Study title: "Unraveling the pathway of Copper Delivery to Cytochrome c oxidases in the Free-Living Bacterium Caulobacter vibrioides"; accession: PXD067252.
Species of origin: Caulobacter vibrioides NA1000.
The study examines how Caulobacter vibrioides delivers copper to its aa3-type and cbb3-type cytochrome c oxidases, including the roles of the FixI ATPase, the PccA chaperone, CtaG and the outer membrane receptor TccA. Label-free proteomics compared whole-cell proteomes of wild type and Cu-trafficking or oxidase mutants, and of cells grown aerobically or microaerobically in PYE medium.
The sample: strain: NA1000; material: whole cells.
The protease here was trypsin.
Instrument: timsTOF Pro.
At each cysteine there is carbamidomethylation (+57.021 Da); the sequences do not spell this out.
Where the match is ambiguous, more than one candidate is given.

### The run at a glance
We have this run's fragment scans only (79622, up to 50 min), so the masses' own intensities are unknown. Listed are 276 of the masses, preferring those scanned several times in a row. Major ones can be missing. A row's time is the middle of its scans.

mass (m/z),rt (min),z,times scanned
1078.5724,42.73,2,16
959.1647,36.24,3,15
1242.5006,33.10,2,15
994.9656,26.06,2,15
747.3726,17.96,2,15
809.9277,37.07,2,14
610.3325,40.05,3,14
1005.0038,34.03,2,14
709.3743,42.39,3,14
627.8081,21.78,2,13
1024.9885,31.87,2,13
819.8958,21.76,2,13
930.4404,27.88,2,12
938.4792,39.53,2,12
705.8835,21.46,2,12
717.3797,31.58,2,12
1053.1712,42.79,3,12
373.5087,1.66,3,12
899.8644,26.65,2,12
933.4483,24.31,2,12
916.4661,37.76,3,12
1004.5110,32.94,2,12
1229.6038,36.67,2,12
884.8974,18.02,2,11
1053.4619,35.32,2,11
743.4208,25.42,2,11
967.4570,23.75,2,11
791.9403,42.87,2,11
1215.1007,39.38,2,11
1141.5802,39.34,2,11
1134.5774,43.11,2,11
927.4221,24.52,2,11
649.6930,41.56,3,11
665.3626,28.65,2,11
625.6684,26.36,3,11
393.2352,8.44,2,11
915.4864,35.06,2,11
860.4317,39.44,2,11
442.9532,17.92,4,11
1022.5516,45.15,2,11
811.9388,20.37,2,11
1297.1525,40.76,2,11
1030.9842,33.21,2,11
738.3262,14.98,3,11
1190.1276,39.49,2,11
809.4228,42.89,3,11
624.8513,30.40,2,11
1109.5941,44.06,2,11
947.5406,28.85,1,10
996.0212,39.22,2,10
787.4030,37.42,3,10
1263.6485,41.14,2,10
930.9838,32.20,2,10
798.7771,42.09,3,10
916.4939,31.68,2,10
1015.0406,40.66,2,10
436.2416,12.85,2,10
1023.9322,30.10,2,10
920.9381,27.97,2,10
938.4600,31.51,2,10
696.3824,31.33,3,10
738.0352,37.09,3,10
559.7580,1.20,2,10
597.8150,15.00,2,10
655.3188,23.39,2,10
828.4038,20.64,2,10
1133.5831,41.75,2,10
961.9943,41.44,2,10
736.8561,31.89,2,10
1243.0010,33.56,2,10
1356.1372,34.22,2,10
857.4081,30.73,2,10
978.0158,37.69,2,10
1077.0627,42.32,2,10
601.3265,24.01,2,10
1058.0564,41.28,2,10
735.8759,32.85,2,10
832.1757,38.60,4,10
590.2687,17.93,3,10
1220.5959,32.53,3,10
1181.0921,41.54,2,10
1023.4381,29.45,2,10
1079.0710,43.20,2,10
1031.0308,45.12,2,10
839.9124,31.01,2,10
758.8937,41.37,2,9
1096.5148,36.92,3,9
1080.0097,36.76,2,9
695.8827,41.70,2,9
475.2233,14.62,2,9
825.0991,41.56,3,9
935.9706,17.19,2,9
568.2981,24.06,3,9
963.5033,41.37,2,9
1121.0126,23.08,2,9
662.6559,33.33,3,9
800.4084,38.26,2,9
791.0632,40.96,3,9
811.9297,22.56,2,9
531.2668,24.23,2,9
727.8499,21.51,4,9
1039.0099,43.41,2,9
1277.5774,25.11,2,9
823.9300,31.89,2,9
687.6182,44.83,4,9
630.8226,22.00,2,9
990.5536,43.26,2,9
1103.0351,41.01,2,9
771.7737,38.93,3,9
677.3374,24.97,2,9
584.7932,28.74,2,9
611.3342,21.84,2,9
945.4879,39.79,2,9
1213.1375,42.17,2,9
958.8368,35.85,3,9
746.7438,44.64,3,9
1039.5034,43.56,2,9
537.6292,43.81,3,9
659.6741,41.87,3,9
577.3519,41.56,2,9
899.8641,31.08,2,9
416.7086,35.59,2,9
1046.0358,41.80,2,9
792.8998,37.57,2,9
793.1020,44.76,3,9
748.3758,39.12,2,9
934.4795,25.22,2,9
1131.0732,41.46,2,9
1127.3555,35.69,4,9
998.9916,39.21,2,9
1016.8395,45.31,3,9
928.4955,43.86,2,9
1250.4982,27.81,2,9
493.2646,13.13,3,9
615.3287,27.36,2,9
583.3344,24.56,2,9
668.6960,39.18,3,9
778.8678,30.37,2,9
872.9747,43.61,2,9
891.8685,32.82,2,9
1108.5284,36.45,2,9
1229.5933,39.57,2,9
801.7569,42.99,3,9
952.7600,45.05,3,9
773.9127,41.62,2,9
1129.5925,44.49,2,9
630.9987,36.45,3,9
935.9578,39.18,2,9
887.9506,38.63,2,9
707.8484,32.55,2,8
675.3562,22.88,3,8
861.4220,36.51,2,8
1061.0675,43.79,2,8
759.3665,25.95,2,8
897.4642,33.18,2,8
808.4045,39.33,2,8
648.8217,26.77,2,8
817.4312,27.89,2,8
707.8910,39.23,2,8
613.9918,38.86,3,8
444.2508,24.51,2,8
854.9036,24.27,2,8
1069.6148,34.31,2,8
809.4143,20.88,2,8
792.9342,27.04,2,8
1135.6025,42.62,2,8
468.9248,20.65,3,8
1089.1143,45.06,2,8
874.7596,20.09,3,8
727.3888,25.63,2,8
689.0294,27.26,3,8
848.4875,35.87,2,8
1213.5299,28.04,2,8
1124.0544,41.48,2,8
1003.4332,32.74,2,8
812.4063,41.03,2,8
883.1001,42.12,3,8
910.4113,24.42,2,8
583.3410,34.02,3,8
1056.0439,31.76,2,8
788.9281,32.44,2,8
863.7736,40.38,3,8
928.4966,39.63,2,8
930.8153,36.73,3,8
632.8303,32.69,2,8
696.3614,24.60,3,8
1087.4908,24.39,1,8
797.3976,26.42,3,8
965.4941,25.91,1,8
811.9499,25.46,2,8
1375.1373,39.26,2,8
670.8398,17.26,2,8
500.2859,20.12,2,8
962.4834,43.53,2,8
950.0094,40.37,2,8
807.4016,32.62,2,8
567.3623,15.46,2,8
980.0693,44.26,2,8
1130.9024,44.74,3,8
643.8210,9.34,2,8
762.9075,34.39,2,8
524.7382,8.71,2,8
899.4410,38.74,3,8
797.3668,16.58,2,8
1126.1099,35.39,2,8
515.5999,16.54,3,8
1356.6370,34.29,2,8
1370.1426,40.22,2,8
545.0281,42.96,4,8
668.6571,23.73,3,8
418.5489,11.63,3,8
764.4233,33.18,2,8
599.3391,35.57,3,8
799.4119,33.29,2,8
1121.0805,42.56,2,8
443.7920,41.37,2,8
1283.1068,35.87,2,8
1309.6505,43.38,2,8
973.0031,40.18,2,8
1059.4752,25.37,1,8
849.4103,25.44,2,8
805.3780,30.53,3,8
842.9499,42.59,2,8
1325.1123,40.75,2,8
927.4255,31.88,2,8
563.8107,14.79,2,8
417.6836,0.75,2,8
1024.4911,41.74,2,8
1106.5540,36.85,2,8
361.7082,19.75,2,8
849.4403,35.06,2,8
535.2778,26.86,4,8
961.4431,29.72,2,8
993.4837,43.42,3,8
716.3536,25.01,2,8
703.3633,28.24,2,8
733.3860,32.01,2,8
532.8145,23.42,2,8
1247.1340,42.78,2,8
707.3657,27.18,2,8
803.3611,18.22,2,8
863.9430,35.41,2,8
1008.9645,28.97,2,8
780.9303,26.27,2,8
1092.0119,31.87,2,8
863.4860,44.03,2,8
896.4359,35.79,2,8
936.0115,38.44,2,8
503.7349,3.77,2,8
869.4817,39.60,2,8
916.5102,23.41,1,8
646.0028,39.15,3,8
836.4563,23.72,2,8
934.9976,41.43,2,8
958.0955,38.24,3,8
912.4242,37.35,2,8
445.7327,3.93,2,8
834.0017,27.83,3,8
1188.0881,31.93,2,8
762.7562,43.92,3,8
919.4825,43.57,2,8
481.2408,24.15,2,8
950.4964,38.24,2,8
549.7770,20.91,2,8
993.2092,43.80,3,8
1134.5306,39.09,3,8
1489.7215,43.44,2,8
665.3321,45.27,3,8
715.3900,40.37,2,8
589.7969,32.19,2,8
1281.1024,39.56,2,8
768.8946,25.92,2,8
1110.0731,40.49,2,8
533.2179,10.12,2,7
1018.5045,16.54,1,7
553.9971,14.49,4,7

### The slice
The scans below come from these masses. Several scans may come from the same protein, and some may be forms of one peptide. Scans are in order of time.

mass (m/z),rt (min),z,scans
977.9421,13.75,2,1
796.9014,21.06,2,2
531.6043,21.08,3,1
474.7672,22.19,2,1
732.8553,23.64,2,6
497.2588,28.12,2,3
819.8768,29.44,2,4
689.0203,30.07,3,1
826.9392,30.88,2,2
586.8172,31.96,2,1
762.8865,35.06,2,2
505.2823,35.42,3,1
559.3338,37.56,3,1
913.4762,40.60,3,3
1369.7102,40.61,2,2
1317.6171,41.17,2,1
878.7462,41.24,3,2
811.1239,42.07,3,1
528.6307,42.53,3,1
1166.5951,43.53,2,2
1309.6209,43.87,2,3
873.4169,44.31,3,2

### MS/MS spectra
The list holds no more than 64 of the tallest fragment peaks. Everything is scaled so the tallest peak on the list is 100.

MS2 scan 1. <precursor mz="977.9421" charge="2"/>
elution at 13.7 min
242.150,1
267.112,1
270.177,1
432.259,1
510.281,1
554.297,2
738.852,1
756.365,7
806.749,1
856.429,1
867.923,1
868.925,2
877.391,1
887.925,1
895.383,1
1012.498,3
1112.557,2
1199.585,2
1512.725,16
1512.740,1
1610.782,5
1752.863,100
Sequence: YSACRDNRGEWQLTQA
How sure: 60%
Lower-ranked matches: something else - 40%
Ion assignments: none

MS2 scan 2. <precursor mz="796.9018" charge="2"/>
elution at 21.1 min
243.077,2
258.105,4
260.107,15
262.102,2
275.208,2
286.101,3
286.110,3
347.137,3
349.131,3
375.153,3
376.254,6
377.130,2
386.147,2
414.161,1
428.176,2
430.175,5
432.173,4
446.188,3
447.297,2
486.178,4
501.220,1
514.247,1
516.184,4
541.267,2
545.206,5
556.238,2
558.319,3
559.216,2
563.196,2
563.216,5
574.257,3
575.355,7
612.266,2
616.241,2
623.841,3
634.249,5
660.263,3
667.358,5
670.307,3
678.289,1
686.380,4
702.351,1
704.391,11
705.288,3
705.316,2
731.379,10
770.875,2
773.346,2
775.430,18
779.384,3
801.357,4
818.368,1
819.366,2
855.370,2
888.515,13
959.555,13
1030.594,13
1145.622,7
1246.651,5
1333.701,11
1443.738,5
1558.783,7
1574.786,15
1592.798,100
Sequence: MQSTDAALAEQATKK
How sure: 99%
Ion assignments: b2-NH3 = 243.08, b2 = 260.11, y2 = 275.21, b3 = 347.14, int. STDA = 375.15, y3 = 376.25, b4-H2O = 430.18, int. QSTD = 432.17, y4 = 447.30, b5-H2O = 545.21, y5-NH3 = 558.32, b5 = 563.22, y5 = 575.36, b6-H2O = 616.24, y12^2 = 623.84, b6 = 634.25, y13^2 = 667.36, y6-H2O = 686.38, y6 = 704.39, b7 = 705.29, y14^2 = 731.38, y7 = 775.43, b8-NH3 = 801.36, b8 = 818.37, y8 = 888.52, y9 = 959.56, y10 = 1030.59, y11 = 1145.62, y12 = 1246.65, y13 = 1333.70, y14-H2O = 1443.74, precursor = 1592.80

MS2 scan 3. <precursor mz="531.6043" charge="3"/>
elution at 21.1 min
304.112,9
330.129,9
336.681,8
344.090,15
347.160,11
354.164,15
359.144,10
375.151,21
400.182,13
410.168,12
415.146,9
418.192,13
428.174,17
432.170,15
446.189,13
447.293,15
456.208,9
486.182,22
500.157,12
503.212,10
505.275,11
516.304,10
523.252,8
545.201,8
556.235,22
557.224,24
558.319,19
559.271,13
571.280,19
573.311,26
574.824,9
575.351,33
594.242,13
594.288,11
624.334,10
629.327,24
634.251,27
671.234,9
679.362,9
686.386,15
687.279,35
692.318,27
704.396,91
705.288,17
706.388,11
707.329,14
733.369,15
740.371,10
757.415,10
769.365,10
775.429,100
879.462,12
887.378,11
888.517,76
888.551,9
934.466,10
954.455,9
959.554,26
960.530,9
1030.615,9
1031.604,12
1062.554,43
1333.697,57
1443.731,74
Same neutral mass as scan 2, in a different charge state and at about the same time. Recurring here: scan 2's b7, y4, y5, y6, y7, y8, y9 and y13.
Sequence: MQSTDAALAEQATKK
How sure: 99%
Ion assignments: int. STD = 304.11, int. STDA = 375.15, int. AEQA = 400.18, int. QSTD = 432.17, y4 = 447.29, b5-H2O = 545.20, y11^2 = 573.31, y5 = 575.35, b6 = 634.25, y6-H2O = 686.39, b7-H2O = 687.28, y6 = 704.40, b7 = 705.29, y7-H2O = 757.42, y7 = 775.43, y8 = 888.52, y9 = 959.55, y13 = 1333.70

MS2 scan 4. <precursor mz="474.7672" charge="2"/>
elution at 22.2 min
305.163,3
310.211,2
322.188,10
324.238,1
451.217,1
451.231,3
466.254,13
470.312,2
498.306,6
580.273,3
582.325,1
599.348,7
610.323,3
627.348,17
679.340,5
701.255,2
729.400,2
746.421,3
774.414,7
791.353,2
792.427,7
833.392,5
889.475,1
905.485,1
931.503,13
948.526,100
Sequence: RLVEEFR
How sure: 99%
Ion assignments: y2-NH3 = 305.16, y2 = 322.19, y3 = 451.23, precursor-NH3^2 = 466.25, a4 = 470.31, b4 = 498.31, y4 = 580.27, a5 = 599.35, b5-NH3 = 610.32, b5 = 627.35, y5 = 679.34, a6 = 746.42, b6 = 774.41, y6 = 792.43, precursor = 948.53

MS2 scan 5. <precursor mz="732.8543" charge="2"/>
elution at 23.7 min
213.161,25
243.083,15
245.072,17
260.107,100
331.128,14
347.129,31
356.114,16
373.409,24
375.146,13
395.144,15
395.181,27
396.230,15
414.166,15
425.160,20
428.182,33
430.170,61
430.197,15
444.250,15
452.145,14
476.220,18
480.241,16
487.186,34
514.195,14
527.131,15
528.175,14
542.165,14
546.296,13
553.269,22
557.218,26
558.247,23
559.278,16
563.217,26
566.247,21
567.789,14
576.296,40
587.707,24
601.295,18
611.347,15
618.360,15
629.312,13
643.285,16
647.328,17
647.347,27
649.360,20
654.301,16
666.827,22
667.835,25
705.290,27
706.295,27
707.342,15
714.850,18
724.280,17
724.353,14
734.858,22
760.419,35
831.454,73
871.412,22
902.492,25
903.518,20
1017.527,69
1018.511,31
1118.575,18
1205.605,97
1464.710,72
Compared with scan 2, this peptide measures about 128.10 Da lighter. Shared peaks include that scan's b2, b5 and b7. Shifted by that mass: that scan's y6 to 576.30 (y5 here), y7 to 647.33 (y6 here), y8 to 760.42 (y7 here), y9 to 831.45 (y8 here), y10 to 902.49 (y9 here).
Sequence: MQSTDAALAEQATK
How sure: 99%
Ion assignments: b2-NH3 = 243.08, b2 = 260.11, b4-H2O = 430.17, int. EQAT = 430.20, y5-NH3 = 559.28, b5 = 563.22, y5 = 576.30, y6 = 647.33, b7 = 705.29, precursor-NH3^2 = 724.35, y7 = 760.42, y8 = 831.45, b9-H2O = 871.41, y9 = 902.49, y10 = 1017.53, y11 = 1118.58, y12 = 1205.61, precursor = 1464.71

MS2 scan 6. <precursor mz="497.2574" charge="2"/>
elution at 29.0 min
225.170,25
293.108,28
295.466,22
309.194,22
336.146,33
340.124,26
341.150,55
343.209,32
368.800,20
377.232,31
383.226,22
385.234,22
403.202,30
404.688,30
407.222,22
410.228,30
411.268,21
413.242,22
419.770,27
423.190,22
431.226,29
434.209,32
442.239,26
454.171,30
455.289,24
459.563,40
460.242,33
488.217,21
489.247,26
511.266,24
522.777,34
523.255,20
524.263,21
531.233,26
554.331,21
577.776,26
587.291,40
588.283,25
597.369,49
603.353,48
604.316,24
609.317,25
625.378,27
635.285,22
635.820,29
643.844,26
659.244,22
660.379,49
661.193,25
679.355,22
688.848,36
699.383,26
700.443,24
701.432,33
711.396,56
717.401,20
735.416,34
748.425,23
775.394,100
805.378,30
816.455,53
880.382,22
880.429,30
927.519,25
Sequence: FADGPVM[Oxidation]LK
How sure: 90%
Ion assignments: b5 = 488.22, b6 = 587.29, y5 = 603.35, y6 = 660.38, y7 = 775.39

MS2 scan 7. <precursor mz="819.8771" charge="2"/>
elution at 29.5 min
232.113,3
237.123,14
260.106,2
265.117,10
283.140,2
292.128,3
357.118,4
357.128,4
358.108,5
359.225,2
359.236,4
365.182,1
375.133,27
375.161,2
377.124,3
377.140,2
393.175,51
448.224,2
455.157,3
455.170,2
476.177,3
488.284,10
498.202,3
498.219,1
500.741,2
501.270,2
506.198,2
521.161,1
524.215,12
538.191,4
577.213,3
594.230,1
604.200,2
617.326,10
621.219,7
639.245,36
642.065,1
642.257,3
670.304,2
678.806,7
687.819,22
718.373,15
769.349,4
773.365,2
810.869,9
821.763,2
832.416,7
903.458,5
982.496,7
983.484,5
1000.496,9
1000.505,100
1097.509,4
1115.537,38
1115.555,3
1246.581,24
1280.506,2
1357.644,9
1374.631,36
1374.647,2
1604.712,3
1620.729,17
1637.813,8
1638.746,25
Sequence: TYQMDPANTEEAIR
How sure: 99%
Ion assignments: int. QM-CO = 232.11, a2 = 237.12, int. QM = 260.11, b2 = 265.12, int. PAN = 283.14, int. YQ = 292.13, y3 = 359.24, a3 = 365.18, int. QMD = 375.13, b3-H2O = 375.16, b3 = 393.18, y4 = 488.28, b4-H2O = 506.20, b4 = 524.22, y5 = 617.33, b5 = 639.25, y12-H2O^2 = 678.81, y12^2 = 687.82, y6 = 718.37, y13^2 = 769.35, precursor-H2O^2 = 810.87, y7 = 832.42, y8 = 903.46, y9-H2O = 982.50, y9-NH3 = 983.48, y9 = 1000.51, y10-H2O = 1097.51, y10 = 1115.54, y11 = 1246.58, b11 = 1280.51, y12 = 1374.63, precursor = 1638.75

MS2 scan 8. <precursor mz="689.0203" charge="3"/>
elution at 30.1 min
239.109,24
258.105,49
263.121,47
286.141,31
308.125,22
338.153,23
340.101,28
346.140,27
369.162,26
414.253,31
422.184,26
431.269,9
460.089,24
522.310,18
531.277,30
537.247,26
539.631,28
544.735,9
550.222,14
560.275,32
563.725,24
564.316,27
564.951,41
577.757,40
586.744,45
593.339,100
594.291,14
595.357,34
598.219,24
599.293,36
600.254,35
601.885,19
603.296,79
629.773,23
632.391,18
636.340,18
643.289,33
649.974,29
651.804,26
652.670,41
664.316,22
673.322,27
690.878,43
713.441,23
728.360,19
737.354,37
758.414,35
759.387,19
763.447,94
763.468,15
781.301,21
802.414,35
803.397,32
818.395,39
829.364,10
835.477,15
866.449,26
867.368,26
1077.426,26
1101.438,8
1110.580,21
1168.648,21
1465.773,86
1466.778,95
Sequence: LNFSHGAHETHAAVYAAIR
How sure: 90%
Ion assignments: y5 = 593.34, b5 = 599.29, b12-NH3^2 = 643.29, b12^2 = 651.80, y7 = 763.45, y15^2 = 802.41, b15^2 = 818.40, y14 = 1466.78

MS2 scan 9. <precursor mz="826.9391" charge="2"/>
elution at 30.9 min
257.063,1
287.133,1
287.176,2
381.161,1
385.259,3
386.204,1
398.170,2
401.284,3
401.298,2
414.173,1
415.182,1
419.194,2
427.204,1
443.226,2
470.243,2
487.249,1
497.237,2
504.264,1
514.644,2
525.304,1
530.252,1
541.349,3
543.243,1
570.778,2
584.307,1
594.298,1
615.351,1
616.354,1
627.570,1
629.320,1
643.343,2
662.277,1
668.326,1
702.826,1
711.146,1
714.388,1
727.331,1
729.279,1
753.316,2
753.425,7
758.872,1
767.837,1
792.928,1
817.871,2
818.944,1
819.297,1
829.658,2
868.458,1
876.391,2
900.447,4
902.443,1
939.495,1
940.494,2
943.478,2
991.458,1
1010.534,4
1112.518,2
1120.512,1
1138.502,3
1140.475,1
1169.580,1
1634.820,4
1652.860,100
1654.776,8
Sequence: KDAAGSIAADPDGVIPR
How sure: 99%
Ion assignments: a3 = 287.18, y3 = 385.26, b4 = 386.20, b5 = 443.23, y9^2 = 470.24, b6 = 530.25, y5 = 541.35, a7 = 615.35, b7 = 643.34, b8 = 714.39, y7 = 753.43, y8 = 868.46, b10 = 900.45, y9 = 939.50, y10 = 1010.53, b12 = 1112.52, precursor = 1652.86

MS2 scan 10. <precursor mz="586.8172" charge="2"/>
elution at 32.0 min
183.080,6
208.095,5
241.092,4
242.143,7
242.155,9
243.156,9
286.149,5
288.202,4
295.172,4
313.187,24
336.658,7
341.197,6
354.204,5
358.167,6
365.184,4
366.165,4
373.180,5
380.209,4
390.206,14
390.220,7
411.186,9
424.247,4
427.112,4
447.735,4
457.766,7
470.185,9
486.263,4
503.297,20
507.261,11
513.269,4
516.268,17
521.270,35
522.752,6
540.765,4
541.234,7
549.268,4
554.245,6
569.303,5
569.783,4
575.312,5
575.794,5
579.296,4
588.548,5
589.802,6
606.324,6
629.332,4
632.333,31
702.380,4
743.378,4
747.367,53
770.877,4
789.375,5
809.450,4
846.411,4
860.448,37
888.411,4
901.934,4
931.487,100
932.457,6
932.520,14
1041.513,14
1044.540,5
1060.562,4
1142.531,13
Sequence: LQALDELSQR
How sure: 99%
Ion assignments: b2 = 242.16, y2-NH3 = 286.15, b3-H2O = 295.17, b3 = 313.19, y6-H2O^2 = 365.18, y3-NH3 = 373.18, y3 = 390.21, y4-NH3 = 486.26, y4 = 503.30, y9-H2O^2 = 521.27, y5 = 632.33, y6 = 747.37, y7 = 860.45, y8 = 931.49, y9-H2O = 1041.51

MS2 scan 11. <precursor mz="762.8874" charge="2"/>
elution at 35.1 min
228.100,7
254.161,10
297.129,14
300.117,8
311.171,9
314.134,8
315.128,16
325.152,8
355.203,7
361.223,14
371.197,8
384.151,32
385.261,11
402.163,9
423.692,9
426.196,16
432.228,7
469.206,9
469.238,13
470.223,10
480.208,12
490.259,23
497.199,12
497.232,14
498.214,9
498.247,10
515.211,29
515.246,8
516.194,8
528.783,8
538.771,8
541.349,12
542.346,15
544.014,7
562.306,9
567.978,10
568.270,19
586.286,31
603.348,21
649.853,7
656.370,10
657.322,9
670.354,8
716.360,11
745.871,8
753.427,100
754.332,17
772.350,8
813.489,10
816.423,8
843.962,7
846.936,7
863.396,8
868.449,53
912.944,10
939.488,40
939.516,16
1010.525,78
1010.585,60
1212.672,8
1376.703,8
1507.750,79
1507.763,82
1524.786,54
Compared with scan 9, the neutral mass is about 128.10 Da lighter. Shared peaks include that scan's y3, y5, y7, y8, y9 and y10. Shifted by that mass: scan 9's b5 to 315.13 (b4 here), b7 to 515.25 (b6 here), b8 to 586.29 (b7 here), b10 to 772.35 (b9 here).
Sequence: DAAGSIAADPDGVIPR
How sure: 99%
Ion assignments: y2-H2O = 254.16, b4 = 315.13, b5-H2O = 384.15, y3 = 385.26, b5 = 402.16, b6-H2O = 497.23, b6 = 515.25, y5 = 541.35, y11^2 = 562.31, b7-H2O = 568.27, b7 = 586.29, y6 = 656.37, b8 = 657.32, y7 = 753.43, b9-H2O = 754.33, b9 = 772.35, y8 = 868.45, y9 = 939.49, y10 = 1010.53

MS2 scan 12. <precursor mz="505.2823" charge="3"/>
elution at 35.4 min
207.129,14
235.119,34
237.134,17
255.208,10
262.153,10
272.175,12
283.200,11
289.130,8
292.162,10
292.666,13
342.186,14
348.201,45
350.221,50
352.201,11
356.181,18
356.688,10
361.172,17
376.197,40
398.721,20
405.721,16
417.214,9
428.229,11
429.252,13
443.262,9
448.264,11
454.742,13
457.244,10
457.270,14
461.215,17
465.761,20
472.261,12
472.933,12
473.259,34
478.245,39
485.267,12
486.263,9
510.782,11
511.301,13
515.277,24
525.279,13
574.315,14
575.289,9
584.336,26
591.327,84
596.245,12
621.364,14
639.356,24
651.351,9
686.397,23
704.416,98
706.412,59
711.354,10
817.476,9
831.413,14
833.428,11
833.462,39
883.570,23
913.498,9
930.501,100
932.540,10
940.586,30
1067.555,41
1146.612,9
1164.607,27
Sequence: VHLPHPEILTAMR
How sure: 99%
Ion assignments: int. PH = 235.12, b2 = 237.13, y2-NH3 = 289.13, b5^2 = 292.67, int. HLP = 348.20, b3 = 350.22, b7^2 = 405.72, int. LTAM = 417.21, y8-NH3^2 = 457.24, y4-NH3 = 461.22, y8^2 = 465.76, y12^3 = 472.26, y4 = 478.25, y9-H2O^2 = 525.28, b5 = 584.34, y5 = 591.33, y11^2 = 639.36, y6-H2O = 686.40, y6 = 704.42, y7 = 833.46, y8-NH3 = 913.50, y8 = 930.50, y9 = 1067.56, y10-H2O = 1146.61, y10 = 1164.61

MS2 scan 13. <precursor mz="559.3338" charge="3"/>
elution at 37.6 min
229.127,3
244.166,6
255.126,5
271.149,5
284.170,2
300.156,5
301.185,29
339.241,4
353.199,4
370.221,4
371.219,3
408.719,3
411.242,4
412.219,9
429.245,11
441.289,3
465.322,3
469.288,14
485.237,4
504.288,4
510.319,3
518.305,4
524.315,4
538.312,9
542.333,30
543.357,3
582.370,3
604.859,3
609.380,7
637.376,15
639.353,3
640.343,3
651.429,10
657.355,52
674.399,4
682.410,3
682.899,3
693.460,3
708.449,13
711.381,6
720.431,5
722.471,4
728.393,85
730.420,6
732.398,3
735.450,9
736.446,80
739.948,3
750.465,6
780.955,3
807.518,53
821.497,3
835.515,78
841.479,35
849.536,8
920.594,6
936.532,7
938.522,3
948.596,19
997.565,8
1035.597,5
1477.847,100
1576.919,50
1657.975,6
Sequence: VVNRPLGVLADLQGPK
How sure: 99%
Ion assignments: y2 = 244.17, int. NR = 271.15, int. LAD = 300.16, y3 = 301.19, int. VNR = 370.22, y4-NH3 = 412.22, y4 = 429.25, b4 = 469.29, b10^2 = 510.32, y5 = 542.33, y6-H2O = 639.35, y6 = 657.36, y13^2 = 682.41, a7 = 708.45, y7 = 728.39, y14-H2O^2 = 730.42, b7 = 736.45, a8 = 807.52, b8 = 835.52, y8 = 841.48, b9 = 948.60, y10 = 997.57, y14 = 1477.85, y15 = 1576.92

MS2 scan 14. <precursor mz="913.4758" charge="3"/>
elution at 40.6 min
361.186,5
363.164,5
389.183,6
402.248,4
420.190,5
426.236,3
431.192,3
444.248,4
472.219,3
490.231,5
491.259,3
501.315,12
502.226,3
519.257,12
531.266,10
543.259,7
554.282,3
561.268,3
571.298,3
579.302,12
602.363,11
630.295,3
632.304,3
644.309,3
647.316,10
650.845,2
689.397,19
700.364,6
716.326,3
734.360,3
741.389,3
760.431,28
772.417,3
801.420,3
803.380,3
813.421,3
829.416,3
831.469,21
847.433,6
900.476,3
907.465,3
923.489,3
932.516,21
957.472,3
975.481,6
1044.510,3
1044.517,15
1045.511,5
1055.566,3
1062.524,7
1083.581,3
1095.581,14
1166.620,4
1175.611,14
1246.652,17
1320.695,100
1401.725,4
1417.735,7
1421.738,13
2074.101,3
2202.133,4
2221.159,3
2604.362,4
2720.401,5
Sequence: YAQGVQSLQSLAATPGAYTAASTVNLR
How sure: 99%
Ion assignments: b3 = 363.16, int. PGAY = 389.18, y3 = 402.25, b4 = 420.19, int. PGAYT = 490.23, a5 = 491.26, y4 = 501.32, b5-NH3 = 502.23, b5 = 519.26, int. PGAYTA = 561.27, y5 = 602.36, b6-NH3 = 630.30, b6 = 647.32, y6 = 689.40, y7 = 760.43, b8-H2O = 829.42, y8 = 831.47, b8 = 847.43, precursor-H2O^3 = 907.47, y9 = 932.52, b9-H2O = 957.47, b9 = 975.48, b10-H2O = 1044.51, b10 = 1062.52, y10 = 1095.58, y11 = 1166.62, b11 = 1175.61, b12 = 1246.65, y13 = 1320.70, y14 = 1421.74, y21-H2O = 2074.10, y22-H2O = 2202.13

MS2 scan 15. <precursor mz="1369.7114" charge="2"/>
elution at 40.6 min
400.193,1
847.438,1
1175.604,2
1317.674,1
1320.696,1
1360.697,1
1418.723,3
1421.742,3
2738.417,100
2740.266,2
Same neutral mass as scan 14, in a different charge state and at about the same time. Recurring here: that scan's b8, b11, y13 and y14.
Sequence: YAQGVQSLQSLAATPGAYTAASTVNLR
How sure: 60%
Lower-ranked matches: something else - 40%
Ion assignments: b8 = 847.44, b11 = 1175.60, b13 = 1317.67, y13 = 1320.70, precursor-H2O^2 = 1360.70, b14 = 1418.72, y14 = 1421.74, precursor = 2738.42

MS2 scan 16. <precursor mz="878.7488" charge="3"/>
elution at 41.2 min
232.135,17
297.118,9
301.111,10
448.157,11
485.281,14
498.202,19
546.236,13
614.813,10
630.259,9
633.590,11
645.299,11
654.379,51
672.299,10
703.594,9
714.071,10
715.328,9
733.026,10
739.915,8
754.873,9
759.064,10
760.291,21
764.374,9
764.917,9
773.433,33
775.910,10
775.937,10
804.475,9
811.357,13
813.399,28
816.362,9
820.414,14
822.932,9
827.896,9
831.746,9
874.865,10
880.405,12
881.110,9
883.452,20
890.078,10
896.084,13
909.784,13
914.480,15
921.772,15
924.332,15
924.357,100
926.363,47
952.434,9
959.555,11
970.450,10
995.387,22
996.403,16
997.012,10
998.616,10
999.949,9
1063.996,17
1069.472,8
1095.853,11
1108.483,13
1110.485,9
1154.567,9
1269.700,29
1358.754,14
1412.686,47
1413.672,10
Sequence: LIEQGLMQADAGADILAPSDMM[Oxidation]DGR
How sure: 30%
Lower-ranked matches: LIEQGLMQADAGADILAPSDM[Oxidation]MDGR - 30%; something else - 40%
The doubt is over which residue is modified.
Ion assignments, taking the likeliest candidate: y9^2 = 498.20, y10-NH3^2 = 546.24, b6 = 654.38, y8 = 924.36, y9 = 995.39, y10 = 1108.48, b14 = 1413.67

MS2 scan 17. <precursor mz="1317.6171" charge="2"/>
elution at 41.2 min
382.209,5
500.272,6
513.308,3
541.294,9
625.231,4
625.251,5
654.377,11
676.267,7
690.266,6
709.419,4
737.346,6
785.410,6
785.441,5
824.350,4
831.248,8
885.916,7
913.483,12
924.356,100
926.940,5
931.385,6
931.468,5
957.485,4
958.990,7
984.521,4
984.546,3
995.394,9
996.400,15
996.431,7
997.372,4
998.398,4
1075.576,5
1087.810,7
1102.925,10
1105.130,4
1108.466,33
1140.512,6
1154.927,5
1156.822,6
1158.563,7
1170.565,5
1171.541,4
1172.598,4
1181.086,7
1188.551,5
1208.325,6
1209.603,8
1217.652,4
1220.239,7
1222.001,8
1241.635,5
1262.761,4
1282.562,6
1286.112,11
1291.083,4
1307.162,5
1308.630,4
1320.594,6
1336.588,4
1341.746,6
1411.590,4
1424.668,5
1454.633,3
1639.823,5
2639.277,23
Sequence: LIEQGLMQADAGADILAPSDMM[Oxidation]DGR
How sure: 50%
Lower-ranked matches: LIEQGLMQADAGADILAPSDM[Oxidation]MDGR - 40%
The doubt is over which residue is modified.
Ion assignments, taking the likeliest candidate: b5 = 541.29, y5 = 625.25, b6 = 654.38, y6-CH4SO = 676.27, b7 = 785.41, b8 = 913.48, y8 = 924.36, y9-CH4SO = 931.39, b9 = 984.52, y9 = 995.39, y10 = 1108.47, b11 = 1170.57, b12-H2O = 1209.60, precursor-H2O^2 = 1308.63, y12 = 1336.59, b16 = 1639.82

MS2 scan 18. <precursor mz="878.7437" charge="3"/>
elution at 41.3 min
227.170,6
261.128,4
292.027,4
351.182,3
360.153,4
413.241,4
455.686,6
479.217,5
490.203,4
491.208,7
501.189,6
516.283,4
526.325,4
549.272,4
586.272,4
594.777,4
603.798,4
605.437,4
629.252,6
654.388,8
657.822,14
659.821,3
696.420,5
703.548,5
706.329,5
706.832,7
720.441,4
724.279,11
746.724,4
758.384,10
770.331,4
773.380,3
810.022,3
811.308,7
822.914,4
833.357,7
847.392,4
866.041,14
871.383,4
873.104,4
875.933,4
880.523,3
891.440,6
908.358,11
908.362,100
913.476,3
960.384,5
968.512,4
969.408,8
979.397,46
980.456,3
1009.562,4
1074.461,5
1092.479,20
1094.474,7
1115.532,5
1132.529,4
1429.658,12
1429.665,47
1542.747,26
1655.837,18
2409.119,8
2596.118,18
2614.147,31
Sequence: LIEQGLM[Oxidation]QADAGADILAPSDMMDGR
How sure: 90%
Ion assignments: int. ADIL = 413.24, y9^2 = 490.20, y11-NH3^2 = 594.78, b6 = 654.39, y6 = 724.28, y7 = 811.31, y8 = 908.36, y9 = 979.40, y10-H2O = 1074.46, y10 = 1092.48, b10 = 1115.53, b14 = 1429.67, b15 = 1542.75, b16 = 1655.84

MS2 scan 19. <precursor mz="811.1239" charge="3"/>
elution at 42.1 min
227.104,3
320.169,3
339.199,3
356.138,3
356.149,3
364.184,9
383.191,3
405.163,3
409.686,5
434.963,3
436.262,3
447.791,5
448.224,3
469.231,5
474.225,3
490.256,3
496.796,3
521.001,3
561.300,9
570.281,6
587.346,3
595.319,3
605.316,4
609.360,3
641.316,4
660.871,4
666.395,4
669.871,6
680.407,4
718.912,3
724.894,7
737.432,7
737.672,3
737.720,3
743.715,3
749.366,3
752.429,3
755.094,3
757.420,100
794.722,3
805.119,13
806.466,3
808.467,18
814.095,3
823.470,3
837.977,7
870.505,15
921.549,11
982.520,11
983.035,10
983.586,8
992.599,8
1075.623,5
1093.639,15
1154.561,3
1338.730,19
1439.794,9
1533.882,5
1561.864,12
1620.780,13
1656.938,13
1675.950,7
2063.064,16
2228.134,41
Sequence: AAKPLQAGAIATPEELLPVGELSR
How sure: 90%
Ion assignments: int. PE = 227.10, int. PVGE = 383.19, int. PEEL = 469.23, b11^2 = 496.80, y5 = 561.30, y12-H2O^2 = 660.87, y12^2 = 669.87, b7 = 680.41, b15^2 = 724.89, b8 = 737.43, y7 = 757.42, precursor-H2O^3 = 805.12, b9 = 808.47, b17^2 = 837.98, y8 = 870.51, b10 = 921.55, y9 = 983.59, b11 = 992.60, b12-H2O = 1075.62, b12 = 1093.64, y12 = 1338.73, y13 = 1439.79, b16 = 1561.86, b17-H2O = 1656.94

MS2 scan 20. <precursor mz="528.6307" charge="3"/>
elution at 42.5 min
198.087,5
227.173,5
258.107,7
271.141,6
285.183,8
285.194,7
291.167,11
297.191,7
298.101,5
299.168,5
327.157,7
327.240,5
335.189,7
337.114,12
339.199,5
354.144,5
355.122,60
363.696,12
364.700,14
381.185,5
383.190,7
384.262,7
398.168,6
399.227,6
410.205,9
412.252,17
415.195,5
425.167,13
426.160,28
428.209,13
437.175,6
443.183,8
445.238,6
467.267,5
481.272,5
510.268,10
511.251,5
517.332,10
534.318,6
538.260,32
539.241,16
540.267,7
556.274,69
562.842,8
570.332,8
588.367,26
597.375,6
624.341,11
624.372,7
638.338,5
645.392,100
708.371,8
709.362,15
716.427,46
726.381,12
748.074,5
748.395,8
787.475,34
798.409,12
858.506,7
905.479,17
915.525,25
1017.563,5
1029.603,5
Sequence: QEGGALIGAAAGALLGSK
How sure: 99%
Ion assignments: b2 = 258.11, int. GAAA = 271.14, y3 = 291.17, b3-NH3 = 298.10, int. GGAL = 299.17, b4-H2O = 354.14, b4-NH3 = 355.12, a5 = 415.20, b5-NH3 = 426.16, b5 = 443.18, y5 = 517.33, b6-H2O = 538.26, b6-NH3 = 539.24, b6 = 556.27, y13-NH3^2 = 562.84, y6 = 588.37, y7 = 645.39, b8-H2O = 708.37, b8-NH3 = 709.36, y8 = 716.43, b8 = 726.38, y9 = 787.48, y10 = 858.51, y11 = 915.53

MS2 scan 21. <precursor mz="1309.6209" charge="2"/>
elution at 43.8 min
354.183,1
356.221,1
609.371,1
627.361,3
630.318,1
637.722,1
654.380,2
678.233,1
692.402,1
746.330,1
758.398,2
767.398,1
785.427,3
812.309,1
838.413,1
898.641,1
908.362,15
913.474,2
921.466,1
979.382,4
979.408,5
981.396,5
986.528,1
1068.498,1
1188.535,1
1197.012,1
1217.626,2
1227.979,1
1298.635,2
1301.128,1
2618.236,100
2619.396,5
Against scan 18, this peptide measures about 15.98 Da lighter. The peaks in common include scan 18's b6, y8 and y9.
Sequence: LIEQGLMQADAGADILAPSDMMDGR
How sure: 90%
Ion assignments: b3 = 356.22, b6 = 654.38, b7-H2O = 767.40, b7 = 785.43, y8 = 908.36, b8 = 913.47, y9 = 979.41, y11-NH3 = 1188.54, b13 = 1298.64, precursor-NH3^2 = 1301.13, precursor = 2618.24

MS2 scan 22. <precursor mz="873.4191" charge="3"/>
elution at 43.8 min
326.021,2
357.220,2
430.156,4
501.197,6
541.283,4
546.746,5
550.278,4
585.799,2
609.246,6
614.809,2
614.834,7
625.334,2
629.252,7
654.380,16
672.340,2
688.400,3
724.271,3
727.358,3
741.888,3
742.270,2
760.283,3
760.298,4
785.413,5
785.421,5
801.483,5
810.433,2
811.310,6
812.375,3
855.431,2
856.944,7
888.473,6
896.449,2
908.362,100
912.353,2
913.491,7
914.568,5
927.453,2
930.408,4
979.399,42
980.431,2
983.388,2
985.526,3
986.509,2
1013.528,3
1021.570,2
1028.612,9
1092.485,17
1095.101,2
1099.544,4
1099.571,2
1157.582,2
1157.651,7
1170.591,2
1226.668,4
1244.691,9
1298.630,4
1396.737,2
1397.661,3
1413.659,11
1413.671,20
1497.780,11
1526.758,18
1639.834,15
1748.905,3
Same neutral mass as scan 21, in a different charge state and at about the same time. Recurring here: that scan's b6, b7, b8, b13, y8 and y9.
Sequence: LIEQGLMQADAGADILAPSDMMDGR
How sure: 99%
Ion assignments: y10^2 = 546.75, y5 = 609.25, b6 = 654.38, y6 = 724.27, b7 = 785.42, y7 = 811.31, b8-NH3 = 896.45, y8 = 908.36, b8 = 913.49, y9 = 979.40, y10 = 1092.49, b10 = 1099.54, b11 = 1170.59, b13 = 1298.63, b14 = 1413.67, b15 = 1526.76, b16 = 1639.83

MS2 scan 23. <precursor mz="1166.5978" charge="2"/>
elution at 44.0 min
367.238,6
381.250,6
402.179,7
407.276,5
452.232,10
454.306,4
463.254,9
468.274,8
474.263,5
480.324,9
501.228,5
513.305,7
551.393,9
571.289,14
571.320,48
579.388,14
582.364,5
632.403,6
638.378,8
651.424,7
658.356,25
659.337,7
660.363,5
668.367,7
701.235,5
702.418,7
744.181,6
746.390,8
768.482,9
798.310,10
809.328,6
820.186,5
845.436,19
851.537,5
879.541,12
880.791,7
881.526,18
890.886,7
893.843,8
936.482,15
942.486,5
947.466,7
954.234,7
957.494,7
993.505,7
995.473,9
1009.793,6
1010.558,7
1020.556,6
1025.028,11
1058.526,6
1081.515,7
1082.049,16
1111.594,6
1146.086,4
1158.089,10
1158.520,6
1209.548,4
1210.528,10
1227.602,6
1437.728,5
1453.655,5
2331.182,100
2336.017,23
Sequence: GIPVIVATQMLESM[Oxidation]TSSPTPTR
How sure: 90%
Ion assignments: b4 = 367.24, y4 = 474.26, b5 = 480.32, a6 = 551.39, y5 = 571.32, b6 = 579.39, b7-H2O = 632.40, y6 = 658.36, a9 = 851.54, b9 = 879.54, b10 = 1010.56, precursor-NH3^2 = 1158.09, y11 = 1209.55, y13 = 1453.66

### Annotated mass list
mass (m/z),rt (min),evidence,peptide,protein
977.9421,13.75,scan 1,YSACRDNRGEWQLTQA (uncertain),"17 kDa surface antigen (A0A0H3C5P3), if the peptide is right"
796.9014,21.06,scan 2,MQSTDAALAEQATKK,17 kDa surface antigen (A0A0H3C5P3)
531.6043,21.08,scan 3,MQSTDAALAEQATKK,17 kDa surface antigen (A0A0H3C5P3)
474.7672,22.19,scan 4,RLVEEFR,Delta-aminolevulinic acid dehydratase (A0A0H3C809)
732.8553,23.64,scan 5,MQSTDAALAEQATK,17 kDa surface antigen (A0A0H3C5P3)
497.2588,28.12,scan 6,FADGPVM[Oxidation]LK,Pyruvate kinase (A0A0H3C915)
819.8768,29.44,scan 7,TYQMDPANTEEAIR,Delta-aminolevulinic acid dehydratase (A0A0H3C809)
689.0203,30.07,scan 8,LNFSHGAHETHAAVYAAIR,Pyruvate kinase (A0A0H3C915)
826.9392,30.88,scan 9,KDAAGSIAADPDGVIPR,Delta-aminolevulinic acid dehydratase (A0A0H3C809)
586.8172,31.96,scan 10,LQALDELSQR,cheU
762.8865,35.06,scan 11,DAAGSIAADPDGVIPR,Delta-aminolevulinic acid dehydratase (A0A0H3C809)
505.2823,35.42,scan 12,VHLPHPEILTAMR,Pyruvate kinase (A0A0H3C915)
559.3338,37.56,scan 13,VVNRPLGVLADLQGPK,Pyruvate kinase (A0A0H3C915)
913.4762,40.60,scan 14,YAQGVQSLQSLAATPGAYTAASTVNLR,17 kDa surface antigen (A0A0H3C5P3)
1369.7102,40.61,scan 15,YAQGVQSLQSLAATPGAYTAASTVNLR (uncertain),"17 kDa surface antigen (A0A0H3C5P3), if the peptide is right"
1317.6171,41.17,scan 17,LIEQGLMQADAGADILAPSDMM[Oxidation]DGR (site uncertain),Delta-aminolevulinic acid dehydratase (A0A0H3C809)
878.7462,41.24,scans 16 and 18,LIEQGLM[Oxidation]QADAGADILAPSDMMDGR,Delta-aminolevulinic acid dehydratase (A0A0H3C809)
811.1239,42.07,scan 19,AAKPLQAGAIATPEELLPVGELSR,cheU
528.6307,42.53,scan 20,QEGGALIGAAAGALLGSK,17 kDa surface antigen (A0A0H3C5P3)
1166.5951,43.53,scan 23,GIPVIVATQMLESM[Oxidation]TSSPTPTR,Pyruvate kinase (A0A0H3C915)
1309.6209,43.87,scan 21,LIEQGLMQADAGADILAPSDMMDGR,Delta-aminolevulinic acid dehydratase (A0A0H3C809)
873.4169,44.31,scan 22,LIEQGLMQADAGADILAPSDMMDGR,Delta-aminolevulinic acid dehydratase (A0A0H3C809)

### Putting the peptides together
- Scans 2, 3, 5, 14 and 20: 4 peptides of 17 kDa surface antigen (CCNA_00359, A0A0H3C5P3). These scans cover residues 49-66, 94-108 and 147-173 of its 265 residues. Scans 1 and 15 may belong here too.
- Scans 4, 7, 9, 11, 17, 18, 21 and 22: 5 peptides of Delta-aminolevulinic acid dehydratase (CCNA_01409, A0A0H3C809). These scans cover residues 92-108, 154-178, 229-242 and 269-275 of its 334 residues. Scan 16 may belong here too.
- Scans 6, 8, 12, 13 and 23: 5 peptides of Pyruvate kinase (CCNA_02130, A0A0H3C915). These scans cover residues 36-54, 59-74, 80-88, 107-119 and 268-289 of its 476 residues.
- Scans 10 and 19: 2 peptides of CheU protein (cheU, A0A0H3C5F3). These scans cover residues 2-25 and 61-70 of its 127 residues.